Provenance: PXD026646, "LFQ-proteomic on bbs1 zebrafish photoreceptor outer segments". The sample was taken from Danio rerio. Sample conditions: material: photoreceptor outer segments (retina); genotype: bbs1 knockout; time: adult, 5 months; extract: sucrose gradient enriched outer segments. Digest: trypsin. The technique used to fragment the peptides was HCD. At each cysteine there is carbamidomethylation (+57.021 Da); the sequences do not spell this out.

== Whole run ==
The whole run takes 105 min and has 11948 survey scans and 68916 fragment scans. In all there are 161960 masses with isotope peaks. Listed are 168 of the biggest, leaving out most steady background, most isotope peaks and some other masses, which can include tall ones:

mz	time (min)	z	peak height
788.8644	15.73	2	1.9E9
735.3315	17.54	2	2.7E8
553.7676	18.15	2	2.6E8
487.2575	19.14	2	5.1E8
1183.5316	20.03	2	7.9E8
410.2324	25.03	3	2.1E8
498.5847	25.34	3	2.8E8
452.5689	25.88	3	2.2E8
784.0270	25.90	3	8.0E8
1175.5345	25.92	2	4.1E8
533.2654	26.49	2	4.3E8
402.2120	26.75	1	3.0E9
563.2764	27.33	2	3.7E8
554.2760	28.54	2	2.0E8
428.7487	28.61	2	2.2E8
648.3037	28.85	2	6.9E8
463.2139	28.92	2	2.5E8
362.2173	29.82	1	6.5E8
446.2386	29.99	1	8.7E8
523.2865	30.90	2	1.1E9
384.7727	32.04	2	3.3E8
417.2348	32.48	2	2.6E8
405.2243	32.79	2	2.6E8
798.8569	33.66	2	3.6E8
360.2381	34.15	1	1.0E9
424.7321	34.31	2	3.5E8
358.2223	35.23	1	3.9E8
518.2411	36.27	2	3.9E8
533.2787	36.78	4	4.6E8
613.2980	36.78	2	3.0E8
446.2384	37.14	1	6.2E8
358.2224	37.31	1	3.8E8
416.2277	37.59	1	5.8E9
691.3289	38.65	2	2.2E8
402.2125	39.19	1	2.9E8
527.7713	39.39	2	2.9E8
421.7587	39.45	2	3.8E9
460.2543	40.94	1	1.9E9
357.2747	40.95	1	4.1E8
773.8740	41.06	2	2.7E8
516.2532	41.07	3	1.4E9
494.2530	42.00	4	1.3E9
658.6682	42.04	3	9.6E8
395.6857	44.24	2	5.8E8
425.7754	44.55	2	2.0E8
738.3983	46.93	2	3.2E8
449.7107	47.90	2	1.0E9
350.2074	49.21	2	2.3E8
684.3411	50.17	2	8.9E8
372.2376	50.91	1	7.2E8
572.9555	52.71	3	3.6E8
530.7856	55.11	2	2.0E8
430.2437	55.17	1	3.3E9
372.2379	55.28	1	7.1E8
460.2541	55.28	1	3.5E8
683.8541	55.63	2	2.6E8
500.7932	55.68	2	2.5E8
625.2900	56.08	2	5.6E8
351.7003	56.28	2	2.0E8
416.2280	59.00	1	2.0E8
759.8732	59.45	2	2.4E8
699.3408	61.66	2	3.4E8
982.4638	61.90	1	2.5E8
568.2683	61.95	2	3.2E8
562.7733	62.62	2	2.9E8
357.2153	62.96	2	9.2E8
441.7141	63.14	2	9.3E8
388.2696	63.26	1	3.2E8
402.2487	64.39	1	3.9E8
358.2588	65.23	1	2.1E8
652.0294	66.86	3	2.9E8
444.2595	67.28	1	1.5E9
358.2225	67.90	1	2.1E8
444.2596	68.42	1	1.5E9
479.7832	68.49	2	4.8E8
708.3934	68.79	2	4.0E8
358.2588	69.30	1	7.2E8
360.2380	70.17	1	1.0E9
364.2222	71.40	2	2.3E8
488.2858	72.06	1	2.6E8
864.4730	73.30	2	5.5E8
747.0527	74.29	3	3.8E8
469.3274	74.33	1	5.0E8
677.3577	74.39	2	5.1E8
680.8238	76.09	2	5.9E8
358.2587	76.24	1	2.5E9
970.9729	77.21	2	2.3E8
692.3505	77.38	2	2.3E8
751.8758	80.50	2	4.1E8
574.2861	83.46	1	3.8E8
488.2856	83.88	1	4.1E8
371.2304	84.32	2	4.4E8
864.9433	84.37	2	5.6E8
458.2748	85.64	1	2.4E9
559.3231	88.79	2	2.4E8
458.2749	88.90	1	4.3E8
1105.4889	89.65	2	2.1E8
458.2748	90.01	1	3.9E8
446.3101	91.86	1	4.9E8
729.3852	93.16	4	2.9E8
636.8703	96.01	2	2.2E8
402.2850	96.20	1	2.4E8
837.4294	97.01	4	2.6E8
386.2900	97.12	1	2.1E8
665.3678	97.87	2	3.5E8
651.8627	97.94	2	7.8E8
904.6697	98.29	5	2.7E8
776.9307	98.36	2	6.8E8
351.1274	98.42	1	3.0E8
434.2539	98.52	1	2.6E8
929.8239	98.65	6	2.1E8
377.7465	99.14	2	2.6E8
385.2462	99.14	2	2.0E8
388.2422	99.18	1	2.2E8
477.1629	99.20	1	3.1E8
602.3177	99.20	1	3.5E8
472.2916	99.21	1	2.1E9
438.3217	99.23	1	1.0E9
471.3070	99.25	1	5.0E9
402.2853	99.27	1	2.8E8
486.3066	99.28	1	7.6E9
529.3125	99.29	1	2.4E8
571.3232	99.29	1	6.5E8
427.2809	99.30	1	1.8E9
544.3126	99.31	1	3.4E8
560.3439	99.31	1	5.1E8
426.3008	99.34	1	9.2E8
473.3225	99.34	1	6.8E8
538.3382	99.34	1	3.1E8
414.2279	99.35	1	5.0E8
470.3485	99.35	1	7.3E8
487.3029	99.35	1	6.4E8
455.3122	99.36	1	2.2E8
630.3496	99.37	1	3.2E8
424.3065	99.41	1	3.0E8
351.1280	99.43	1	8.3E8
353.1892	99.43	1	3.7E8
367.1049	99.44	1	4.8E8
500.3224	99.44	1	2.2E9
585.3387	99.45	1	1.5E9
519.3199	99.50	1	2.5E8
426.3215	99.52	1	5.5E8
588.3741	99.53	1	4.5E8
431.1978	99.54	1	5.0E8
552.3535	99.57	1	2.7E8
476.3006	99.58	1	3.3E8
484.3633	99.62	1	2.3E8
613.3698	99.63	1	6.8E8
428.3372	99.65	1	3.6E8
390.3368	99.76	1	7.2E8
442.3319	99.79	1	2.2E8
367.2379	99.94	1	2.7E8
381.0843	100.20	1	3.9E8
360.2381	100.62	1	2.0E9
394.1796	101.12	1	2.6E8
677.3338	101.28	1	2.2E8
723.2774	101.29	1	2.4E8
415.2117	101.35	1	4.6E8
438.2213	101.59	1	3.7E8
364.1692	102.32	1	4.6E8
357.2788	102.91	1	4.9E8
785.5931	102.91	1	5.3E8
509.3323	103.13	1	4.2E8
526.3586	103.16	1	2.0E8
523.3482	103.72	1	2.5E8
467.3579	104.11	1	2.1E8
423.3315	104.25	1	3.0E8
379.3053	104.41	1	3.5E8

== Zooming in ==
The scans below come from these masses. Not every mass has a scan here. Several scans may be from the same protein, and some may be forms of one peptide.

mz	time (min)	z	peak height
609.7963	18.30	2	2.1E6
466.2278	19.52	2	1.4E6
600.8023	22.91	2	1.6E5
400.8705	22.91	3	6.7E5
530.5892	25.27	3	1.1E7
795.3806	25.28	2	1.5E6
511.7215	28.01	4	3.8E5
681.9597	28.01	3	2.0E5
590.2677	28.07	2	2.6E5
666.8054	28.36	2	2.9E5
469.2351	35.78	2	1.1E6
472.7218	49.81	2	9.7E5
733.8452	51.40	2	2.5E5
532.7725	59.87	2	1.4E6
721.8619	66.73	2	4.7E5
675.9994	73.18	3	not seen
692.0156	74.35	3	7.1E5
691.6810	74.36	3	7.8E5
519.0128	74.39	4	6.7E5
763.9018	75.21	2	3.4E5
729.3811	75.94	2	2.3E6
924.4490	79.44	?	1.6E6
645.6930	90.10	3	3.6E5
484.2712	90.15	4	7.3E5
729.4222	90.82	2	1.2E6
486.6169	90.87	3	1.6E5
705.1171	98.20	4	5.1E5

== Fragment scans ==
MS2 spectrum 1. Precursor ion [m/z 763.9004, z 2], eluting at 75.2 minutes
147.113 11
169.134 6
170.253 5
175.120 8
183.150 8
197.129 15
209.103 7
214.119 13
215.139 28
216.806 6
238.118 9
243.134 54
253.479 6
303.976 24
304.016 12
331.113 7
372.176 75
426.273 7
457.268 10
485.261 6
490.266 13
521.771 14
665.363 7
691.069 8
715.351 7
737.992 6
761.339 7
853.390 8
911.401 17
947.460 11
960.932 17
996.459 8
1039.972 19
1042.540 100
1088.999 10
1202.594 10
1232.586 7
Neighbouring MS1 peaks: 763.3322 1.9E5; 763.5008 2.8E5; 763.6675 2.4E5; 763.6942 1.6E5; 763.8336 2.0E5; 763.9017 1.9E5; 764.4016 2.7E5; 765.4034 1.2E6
Assignment: IEEIPLDQVDLDK
Conf.: tentative, 60%
Peak labels:
y1	147.113
a2	215.139
b2	243.134
b3	372.176
a4	457.268
b4	485.261
y9++	521.771
y9	1042.540

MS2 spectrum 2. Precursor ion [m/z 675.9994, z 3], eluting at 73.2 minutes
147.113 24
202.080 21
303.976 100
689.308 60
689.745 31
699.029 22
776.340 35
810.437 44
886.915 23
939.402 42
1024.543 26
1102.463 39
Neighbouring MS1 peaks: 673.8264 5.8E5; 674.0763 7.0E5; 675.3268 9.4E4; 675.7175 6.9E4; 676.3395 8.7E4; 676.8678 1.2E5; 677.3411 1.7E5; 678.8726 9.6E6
Assignment: DLKPENLLYYSPDENSK at M+1
Conf.: fairly confident, 90%
Peak labels:
y1	147.113
internal-NS	202.080
y6	689.308
y7	776.340
b7	810.437
y8	939.402
y9	1102.463

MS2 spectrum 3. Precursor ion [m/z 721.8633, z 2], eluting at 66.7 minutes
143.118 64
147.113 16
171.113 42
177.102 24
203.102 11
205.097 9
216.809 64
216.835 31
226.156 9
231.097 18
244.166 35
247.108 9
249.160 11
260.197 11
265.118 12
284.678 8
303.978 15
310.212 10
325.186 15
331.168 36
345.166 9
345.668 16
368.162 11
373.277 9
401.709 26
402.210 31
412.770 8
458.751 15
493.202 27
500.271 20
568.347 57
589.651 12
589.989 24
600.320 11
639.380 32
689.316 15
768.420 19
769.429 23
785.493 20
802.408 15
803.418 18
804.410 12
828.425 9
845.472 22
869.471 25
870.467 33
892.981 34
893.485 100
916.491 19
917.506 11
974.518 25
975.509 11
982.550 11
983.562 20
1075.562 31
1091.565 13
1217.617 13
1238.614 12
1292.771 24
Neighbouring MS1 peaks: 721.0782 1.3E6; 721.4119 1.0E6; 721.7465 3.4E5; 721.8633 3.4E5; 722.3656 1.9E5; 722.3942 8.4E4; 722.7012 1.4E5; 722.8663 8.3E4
Assignment: GFYTEQDASALIK
Conf.: fairly confident, 90%
Peak labels:
y1	147.113
a2	177.102
b2	205.097
y2	260.197
b3	368.162
y3	373.277
y8	845.472
y9	974.518
y10	1075.562
y11	1238.614

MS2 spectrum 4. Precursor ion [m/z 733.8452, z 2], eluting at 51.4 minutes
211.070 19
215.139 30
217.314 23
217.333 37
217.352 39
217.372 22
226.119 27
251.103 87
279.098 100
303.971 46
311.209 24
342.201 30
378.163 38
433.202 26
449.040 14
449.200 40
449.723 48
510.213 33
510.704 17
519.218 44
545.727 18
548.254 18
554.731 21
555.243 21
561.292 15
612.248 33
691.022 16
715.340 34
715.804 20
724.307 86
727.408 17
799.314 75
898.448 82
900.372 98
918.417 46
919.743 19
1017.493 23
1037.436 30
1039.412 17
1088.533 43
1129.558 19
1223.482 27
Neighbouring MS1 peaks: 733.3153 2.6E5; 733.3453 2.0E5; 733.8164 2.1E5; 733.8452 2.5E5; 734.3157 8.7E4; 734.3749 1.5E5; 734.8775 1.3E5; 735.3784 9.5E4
Assignment: DYVAVEQLDGDNK at M+1
Conf.: fairly confident, 85%
Peak labels:
a2	251.103
b2	279.098
b3	378.163
y4	433.202
b4	449.200
y8	918.417
y9	1017.493
y10	1088.533

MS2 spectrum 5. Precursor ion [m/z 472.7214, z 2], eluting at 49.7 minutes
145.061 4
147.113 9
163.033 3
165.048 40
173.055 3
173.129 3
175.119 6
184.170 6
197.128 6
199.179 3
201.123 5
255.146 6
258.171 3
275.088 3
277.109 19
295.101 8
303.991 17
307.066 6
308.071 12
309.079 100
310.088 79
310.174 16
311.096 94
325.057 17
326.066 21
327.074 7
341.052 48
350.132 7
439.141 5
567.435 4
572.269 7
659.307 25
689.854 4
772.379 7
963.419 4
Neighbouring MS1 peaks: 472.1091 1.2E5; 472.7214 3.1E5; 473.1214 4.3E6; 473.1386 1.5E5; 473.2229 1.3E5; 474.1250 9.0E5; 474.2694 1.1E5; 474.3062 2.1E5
Assignment: GDLSFDYK
Conf.: fairly confident, 90%
Peak labels:
a2	145.061
y1	147.113
b2	173.055
y2	310.174
y4	572.269
y5	659.307
y6	772.379

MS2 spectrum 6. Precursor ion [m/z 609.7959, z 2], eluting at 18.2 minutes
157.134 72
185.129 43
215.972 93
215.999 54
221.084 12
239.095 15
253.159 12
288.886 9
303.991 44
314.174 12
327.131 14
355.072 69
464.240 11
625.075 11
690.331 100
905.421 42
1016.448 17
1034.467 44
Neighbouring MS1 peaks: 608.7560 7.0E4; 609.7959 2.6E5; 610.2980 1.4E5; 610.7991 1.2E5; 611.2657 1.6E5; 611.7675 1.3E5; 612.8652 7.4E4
Assignment: AIESQPESTEK
Conf.: fairly confident, 90%
Peak labels:
a2	157.134
b2	185.129
b3	314.174
y4	464.240
y6	690.331
y8	905.421
y9-H2O	1016.448
y9	1034.467

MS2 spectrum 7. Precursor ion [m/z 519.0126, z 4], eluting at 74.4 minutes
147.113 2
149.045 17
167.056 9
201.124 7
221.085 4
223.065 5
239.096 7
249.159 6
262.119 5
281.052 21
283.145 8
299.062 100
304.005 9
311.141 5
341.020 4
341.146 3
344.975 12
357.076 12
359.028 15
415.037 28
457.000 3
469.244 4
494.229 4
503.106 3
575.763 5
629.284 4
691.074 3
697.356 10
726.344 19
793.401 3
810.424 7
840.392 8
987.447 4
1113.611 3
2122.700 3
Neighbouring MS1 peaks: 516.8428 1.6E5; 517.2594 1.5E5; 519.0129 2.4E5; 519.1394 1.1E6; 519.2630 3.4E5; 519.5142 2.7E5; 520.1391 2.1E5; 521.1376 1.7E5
Assignment: DLKPENLLYFNPHEESK
Conf.: confident, 99%
Peak labels:
y1	147.113
a2	201.124
y8++	494.229
y9++	575.763
y5	629.284
b6	697.356
y6	726.344
b7-NH3	793.401
b7	810.424
y7	840.392
y8	987.447

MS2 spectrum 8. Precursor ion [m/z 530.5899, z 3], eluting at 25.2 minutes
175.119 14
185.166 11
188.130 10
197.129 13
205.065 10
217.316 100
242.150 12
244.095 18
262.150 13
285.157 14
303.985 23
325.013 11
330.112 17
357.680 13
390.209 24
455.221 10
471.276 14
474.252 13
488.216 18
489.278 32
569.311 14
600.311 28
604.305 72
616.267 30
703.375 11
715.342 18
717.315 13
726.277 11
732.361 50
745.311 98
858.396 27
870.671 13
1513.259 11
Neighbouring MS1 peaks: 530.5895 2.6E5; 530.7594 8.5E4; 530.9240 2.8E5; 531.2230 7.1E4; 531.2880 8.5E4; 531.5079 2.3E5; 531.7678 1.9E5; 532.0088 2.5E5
Assignment: TRDDQELQDVQSR
Conf.: confident, 99%
Peak labels:
y1	175.119
internal-LQ	242.150
internal-DQ	244.095
y2	262.150
y6-H2O++	357.680
y3	390.209
b4	488.216
y4	489.278
y5	604.305
b5	616.267
y6-NH3	715.342
a6	717.315
y6	732.361
b6	745.311
b7	858.396

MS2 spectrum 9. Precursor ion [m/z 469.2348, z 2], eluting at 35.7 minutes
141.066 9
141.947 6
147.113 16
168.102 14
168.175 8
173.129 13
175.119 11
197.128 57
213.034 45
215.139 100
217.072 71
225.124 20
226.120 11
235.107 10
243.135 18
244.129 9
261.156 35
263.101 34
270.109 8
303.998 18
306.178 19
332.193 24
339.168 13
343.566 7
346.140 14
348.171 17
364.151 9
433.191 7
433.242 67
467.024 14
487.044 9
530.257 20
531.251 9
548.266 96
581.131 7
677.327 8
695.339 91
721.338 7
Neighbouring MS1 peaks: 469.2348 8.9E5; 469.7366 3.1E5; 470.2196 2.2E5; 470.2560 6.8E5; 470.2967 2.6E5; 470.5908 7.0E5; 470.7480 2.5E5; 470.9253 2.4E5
Assignment: ELFDTANK
Conf.: confident, 99%
Peak labels:
y1	147.113
a2	215.139
b2-H2O	225.124
internal-FD-CO	235.107
b2	243.135
y2-NH3	244.129
y2	261.156
internal-FD	263.101
y3	332.193
y6-H2O++	339.168
internal-FDT-H2O	346.140
y6++	348.171
internal-FDT	364.151
y4	433.242
y5-H2O	530.257
y5	548.266
y6	695.339

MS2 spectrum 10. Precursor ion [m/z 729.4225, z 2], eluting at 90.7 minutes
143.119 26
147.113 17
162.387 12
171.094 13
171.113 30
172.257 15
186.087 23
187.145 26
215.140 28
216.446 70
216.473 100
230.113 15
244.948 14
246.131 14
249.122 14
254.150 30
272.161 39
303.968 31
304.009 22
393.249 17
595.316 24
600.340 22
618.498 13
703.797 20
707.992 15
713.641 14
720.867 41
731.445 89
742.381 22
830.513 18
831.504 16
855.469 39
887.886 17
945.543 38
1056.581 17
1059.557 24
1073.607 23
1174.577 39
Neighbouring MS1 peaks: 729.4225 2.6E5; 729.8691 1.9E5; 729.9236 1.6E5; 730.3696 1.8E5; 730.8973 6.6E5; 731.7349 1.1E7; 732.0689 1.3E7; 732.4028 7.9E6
Assignment: AVTLQDVPAVAVFK
Conf.: confident, 99%
Peak labels:
a2	143.119
y1	147.113
b2	171.113
b3-H2O	254.150
b3	272.161
y3	393.249
y7	731.445
y8	830.513
y9	945.543
y10-NH3	1056.581
y10	1073.607

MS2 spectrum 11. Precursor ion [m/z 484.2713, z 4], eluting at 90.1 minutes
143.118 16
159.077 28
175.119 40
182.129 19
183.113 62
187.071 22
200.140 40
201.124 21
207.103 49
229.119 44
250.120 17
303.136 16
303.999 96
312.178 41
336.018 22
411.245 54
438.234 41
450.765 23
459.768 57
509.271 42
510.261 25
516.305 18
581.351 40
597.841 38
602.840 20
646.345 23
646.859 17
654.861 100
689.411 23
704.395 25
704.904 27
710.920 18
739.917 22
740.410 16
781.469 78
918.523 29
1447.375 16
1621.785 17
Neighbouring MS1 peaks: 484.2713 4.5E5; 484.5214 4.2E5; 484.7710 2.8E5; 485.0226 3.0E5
Assignment: QVLDAVNYLHSLGIVHR
Conf.: confident, 99%
Peak labels:
internal-DA-CO	159.077
y1	175.119
internal-SL-H2O	183.113
internal-DA	187.071
a2	200.140
internal-SL	201.124
internal-LD	229.119
y2	312.178
y3	411.245
b4-H2O	438.234
y8-H2O++	450.765
y8++	459.768
b5-H2O	509.271
b5-NH3	510.261
y9++	516.305
y5	581.351
y10++	597.841
y11-NH3++	646.345
y11++	654.861
y12++	704.395
y13++	739.917
y7	781.469
y8	918.523

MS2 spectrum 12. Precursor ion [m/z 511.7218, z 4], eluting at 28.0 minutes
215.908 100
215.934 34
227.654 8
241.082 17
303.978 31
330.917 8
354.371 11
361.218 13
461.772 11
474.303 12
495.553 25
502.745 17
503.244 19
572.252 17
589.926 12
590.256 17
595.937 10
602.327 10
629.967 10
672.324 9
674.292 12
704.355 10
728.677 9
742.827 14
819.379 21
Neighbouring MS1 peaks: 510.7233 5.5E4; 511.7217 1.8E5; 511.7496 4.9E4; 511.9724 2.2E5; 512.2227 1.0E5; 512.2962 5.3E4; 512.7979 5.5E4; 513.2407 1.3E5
Assignment: EEATEHNYGGHDDDLSVR
Conf.: fairly confident, 90%
Peak labels:
b2-H2O	241.082
y3	361.218
y4	474.303
y13+++	495.553
y15+++	572.252
y16+++	595.937
y12++	674.292
y6	704.355
y13++	742.827
y7	819.379

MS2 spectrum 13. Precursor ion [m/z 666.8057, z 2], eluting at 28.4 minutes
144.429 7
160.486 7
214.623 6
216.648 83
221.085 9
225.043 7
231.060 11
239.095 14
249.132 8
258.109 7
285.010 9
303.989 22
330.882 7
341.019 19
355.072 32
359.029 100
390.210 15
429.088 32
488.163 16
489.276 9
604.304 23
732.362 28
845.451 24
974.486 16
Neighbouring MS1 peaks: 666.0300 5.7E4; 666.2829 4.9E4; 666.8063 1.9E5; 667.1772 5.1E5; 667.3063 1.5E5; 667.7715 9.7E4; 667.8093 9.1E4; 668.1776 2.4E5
Against scan 8, this peptide measures about 257.15 Da lighter. Recurring here: scan 8's y3, y4, y5 and y6. Moved by the same mass: that scan's b4 to 231.060 (b2 here), b6 to 488.163 (b4 here).
Assignment: DDQELQDVQSR
Conf.: confident, 99%
Peak labels:
b2	231.060
y3	390.210
b4	488.163
y4	489.276
y5	604.304
y6	732.362
y7	845.451
y8	974.486

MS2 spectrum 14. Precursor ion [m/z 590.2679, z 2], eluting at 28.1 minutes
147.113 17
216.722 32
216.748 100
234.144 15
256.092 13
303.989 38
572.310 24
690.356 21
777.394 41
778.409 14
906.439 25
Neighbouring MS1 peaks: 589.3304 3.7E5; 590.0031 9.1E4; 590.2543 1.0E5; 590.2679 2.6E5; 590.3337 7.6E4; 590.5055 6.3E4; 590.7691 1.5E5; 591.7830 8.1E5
Assignment: GSEESVNGSWK
Conf.: fairly confident, 90%
Peak labels:
y1	147.113
b3-H2O	256.092
y6	690.356
y7	777.394
y8	906.439

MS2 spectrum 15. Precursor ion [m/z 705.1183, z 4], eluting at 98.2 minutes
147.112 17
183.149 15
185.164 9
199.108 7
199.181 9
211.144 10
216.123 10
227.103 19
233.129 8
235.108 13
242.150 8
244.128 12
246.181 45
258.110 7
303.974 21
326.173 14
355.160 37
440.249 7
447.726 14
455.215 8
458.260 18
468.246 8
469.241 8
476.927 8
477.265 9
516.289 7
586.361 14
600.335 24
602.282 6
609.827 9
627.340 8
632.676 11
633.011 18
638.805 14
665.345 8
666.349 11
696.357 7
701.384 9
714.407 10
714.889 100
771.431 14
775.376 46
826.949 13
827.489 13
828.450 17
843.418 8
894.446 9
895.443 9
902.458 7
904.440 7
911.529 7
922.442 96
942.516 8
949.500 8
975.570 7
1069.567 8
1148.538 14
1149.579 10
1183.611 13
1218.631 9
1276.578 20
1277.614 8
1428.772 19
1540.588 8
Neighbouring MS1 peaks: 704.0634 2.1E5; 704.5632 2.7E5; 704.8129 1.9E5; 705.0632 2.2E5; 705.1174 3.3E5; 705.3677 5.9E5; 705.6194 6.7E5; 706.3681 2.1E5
Assignment: INDRFEFPEQLPLDEFLQKPDVK
Conf.: confident, 99%
Peak labels:
y1	147.112
internal-LP-CO	183.149
internal-PE-CO	199.108
internal-LP	211.144
internal-PE	227.103
internal-QL	242.150
y2	246.181
internal-EQ	258.110
internal-PLD	326.173
internal-PEQ	355.160
y4-H2O	440.249
internal-PLDE	455.215
y4	458.260
internal-PEQL	468.246
internal-QKPD	469.241
y12+++	476.927
y12+++ isotope	477.265
y5	586.361
y15+++	600.335
internal-PLDEF	602.282
y10++	609.827
y16+++	632.676
y16+++ isotope	633.011
b10++	638.805
y6	714.407
y12++	714.889
y13++	771.431
b6	775.376
y14-NH3++	826.949
y7	827.489
a7	894.446
a7 isotope	895.443
b7-H2O	904.440
b7	922.442
b9	1148.538
y10	1218.631
b10	1276.578
b21-H2O++	1277.614
y12	1428.772

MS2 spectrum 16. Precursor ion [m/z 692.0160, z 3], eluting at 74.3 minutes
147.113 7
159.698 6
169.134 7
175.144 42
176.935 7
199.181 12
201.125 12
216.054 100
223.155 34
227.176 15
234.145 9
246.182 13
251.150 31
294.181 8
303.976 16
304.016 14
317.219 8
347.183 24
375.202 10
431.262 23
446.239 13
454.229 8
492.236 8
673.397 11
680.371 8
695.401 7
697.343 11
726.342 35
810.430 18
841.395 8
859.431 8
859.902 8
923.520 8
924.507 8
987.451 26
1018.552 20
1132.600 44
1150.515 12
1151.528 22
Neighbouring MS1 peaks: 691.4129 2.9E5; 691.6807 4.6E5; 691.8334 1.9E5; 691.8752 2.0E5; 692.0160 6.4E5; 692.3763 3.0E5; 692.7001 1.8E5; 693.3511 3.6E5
Assignment: DLKPENLLYFNPHEESK at M+1
Conf.: confident, 99%
Peak labels:
y1	147.113
a2	201.125
y2	234.145
internal-PENL	454.229
b6	697.343
y6	726.342
b7	810.430
b8	923.520
y8	987.451
y9	1150.515
y9 isotope	1151.528

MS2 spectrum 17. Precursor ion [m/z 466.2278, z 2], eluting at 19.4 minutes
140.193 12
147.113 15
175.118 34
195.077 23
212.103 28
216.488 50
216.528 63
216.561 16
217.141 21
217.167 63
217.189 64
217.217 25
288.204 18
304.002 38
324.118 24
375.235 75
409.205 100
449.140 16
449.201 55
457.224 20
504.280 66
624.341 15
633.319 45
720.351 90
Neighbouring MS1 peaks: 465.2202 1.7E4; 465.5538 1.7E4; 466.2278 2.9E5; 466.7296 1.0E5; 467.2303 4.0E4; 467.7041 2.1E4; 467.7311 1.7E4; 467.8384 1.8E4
Assignment: NPSEESIR
Conf.: confident, 99%
Peak labels:
y1	175.118
b2-NH3	195.077
b2	212.103
y2	288.204
y3	375.235
y7++	409.205
precursor-H2O++	457.224
y4	504.280
y5	633.319
y6	720.351

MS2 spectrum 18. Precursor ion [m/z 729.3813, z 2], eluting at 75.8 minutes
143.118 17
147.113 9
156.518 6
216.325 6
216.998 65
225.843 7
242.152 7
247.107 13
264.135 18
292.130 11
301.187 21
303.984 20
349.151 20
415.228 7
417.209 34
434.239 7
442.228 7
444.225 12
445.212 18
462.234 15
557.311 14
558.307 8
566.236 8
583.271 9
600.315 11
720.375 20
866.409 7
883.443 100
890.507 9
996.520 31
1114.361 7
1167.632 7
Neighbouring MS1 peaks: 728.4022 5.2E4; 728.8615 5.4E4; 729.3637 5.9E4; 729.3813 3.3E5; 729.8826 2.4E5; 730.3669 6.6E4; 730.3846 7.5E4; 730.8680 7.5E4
Assignment: QYGIIPWNANPGK
Conf.: confident, 99%
Peak labels:
y1	147.113
a2	264.135
b2	292.130
y3	301.187
b3	349.151
y4	415.228
a4	434.239
y8++	442.228
b4-H2O	444.225
b4-NH3	445.212
b4	462.234
b5-H2O	557.311
y6	600.315
precursor-H2O++	720.375
y8-NH3	866.409
y8	883.443
y9	996.520

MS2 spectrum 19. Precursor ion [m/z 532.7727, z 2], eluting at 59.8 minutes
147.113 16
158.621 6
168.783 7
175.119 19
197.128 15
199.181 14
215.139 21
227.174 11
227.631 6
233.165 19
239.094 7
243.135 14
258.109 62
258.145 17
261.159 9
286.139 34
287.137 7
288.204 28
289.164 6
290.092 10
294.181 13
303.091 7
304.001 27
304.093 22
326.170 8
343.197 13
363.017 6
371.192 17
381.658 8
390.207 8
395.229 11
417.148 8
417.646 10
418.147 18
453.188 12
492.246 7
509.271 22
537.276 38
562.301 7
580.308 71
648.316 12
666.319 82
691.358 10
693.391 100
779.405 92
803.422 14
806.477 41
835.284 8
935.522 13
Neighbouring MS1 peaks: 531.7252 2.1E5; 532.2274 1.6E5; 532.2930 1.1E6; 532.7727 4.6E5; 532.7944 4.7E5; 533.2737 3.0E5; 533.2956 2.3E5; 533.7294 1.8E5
Assignment: DGIIEFTNR
Conf.: confident, 99%
Peak labels:
y1	175.119
a3	258.145
b3	286.139
y2	289.164
y3	390.207
y4	537.276
y5-H2O	648.316
y5	666.319
y6	779.405
Probably mixed in: GAEILANTFK, charge 2, m/z 532.29; its peaks: y1 147.113, b3 258.109, y2 294.181, b4 371.192, y3 395.229, y4 509.271, y5 580.308, y6 693.391, y7 806.477, y8 935.522

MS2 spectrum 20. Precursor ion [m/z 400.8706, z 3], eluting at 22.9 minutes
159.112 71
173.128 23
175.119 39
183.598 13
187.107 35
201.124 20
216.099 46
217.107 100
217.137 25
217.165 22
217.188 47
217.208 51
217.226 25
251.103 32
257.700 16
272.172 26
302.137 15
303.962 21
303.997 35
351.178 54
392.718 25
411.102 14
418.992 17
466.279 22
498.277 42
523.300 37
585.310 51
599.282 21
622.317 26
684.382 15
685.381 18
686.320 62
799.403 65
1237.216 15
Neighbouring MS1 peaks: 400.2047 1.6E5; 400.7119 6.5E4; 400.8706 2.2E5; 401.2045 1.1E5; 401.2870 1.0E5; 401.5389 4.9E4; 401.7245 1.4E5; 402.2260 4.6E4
Assignment: SQSVDVSSVHR
Conf.: confident, 99%
Peak labels:
y1	175.119
b2	216.099
internal-SVD	302.137
y4	498.277
y5	585.310
y6	684.382
y7	799.403

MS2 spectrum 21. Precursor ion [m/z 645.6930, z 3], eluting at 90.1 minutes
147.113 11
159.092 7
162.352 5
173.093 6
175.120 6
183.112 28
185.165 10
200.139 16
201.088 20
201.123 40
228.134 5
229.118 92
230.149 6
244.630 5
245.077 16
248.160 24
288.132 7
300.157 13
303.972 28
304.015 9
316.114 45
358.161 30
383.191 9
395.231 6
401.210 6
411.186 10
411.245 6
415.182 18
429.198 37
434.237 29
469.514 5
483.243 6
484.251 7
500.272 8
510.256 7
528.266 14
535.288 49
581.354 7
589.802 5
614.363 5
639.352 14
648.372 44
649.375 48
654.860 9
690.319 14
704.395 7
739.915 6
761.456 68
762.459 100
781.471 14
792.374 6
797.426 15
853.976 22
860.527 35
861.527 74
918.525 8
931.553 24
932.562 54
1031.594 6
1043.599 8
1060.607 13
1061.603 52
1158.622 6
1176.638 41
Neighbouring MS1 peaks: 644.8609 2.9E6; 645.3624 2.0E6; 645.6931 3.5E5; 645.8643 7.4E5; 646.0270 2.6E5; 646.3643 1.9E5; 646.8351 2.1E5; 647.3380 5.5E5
Assignment: QVLDAVNYLHSLGIVHR at M+1
Conf.: fairly confident, 85%
Other contenders: Q(deam)VLDAVNYLHSLGIVHR (doubtful, 5%)
Peak labels, assuming the first:
y1	175.120
a2	200.139
b2	228.134
y3	411.245
b5-NH3	510.256
y5	581.354
precursor-H2O+++	639.352
y11++	654.860
y12++	704.395
y13++	739.915
y7	781.471
y14++	797.426
y15++	853.976
y8	918.525

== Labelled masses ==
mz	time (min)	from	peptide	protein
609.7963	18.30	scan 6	AIESQPESTEK	tmx3a
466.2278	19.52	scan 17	NPSEESIR	tmx3a
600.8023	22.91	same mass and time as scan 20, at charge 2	SQSVDVSSVHR	camk1db
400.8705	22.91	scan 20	SQSVDVSSVHR	camk1db
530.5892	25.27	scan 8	TRDDQELQDVQSR	gpm6ba
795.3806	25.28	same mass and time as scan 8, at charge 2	TRDDQELQDVQSR	gpm6ba
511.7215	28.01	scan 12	EEATEHNYGGHDDDLSVR	usp7
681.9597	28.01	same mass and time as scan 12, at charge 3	EEATEHNYGGHDDDLSVR	usp7
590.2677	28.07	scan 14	GSEESVNGSWK	camk1db
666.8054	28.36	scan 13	DDQELQDVQSR	gpm6ba
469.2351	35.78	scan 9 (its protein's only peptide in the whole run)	ELFDTANK	tmem256 (rests on one peptide)
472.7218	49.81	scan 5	GDLSFDYK	tmx3a
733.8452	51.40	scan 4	DYVAVEQLDGDNK at M+1	usp7
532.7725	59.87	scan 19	DGIIEFTNR	tmx3a
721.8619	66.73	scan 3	GFYTEQDASALIK	camk1db
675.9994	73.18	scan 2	DLKPENLLYYSPDENSK at M+1	a variant or close relative of camk1db
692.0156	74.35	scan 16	DLKPENLLYFNPHEESK at M+1	camk1db
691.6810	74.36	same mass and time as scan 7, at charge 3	DLKPENLLYFNPHEESK	camk1db
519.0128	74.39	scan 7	DLKPENLLYFNPHEESK	camk1db
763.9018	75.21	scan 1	IEEIPLDQVDLDK (uncertain)	usp7, if the peptide is right
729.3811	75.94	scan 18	QYGIIPWNANPGK	gpm6ba
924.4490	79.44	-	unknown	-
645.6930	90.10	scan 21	QVLDAVNYLHSLGIVHR at M+1	camk1db
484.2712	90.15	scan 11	QVLDAVNYLHSLGIVHR	camk1db
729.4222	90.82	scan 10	AVTLQDVPAVAVFK	tmx3a
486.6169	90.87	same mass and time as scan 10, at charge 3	AVTLQDVPAVAVFK	tmx3a
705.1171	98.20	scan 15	INDRFEFPEQLPLDEFLQKPDVK	usp7

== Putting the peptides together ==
- Scans 2, 3, 7, 11, 14, 16, 20 and 21: 6 peptides of Calcium/calmodulin-dependent protein kinase 1Db (camk1db, B5MF72) or of its close relatives.
- Scans 4, 12 and 15: 3 peptides of Ubiquitin carboxyl-terminal hydrolase 7 (usp7, A0A8M3B8A7). These scans cover residues 387-399, 442-464 and 519-536 of its 1130 residues. Scan 1 may belong here too.
- Scans 5, 6, 10, 17 and 19: 5 peptides of Protein disulfide-isomerase tmx3a (tmx3a, A0A8M1N5Y4). These scans cover residues 102-109, 115-123, 186-199, 253-260 and 419-429 of its 437 residues.
- Scans 8, 13 and 18: 3 peptides of DMgamma1 (gpm6ba, Q8UUT0). These scans cover residues 191-203 and 268-280 of its 289 residues.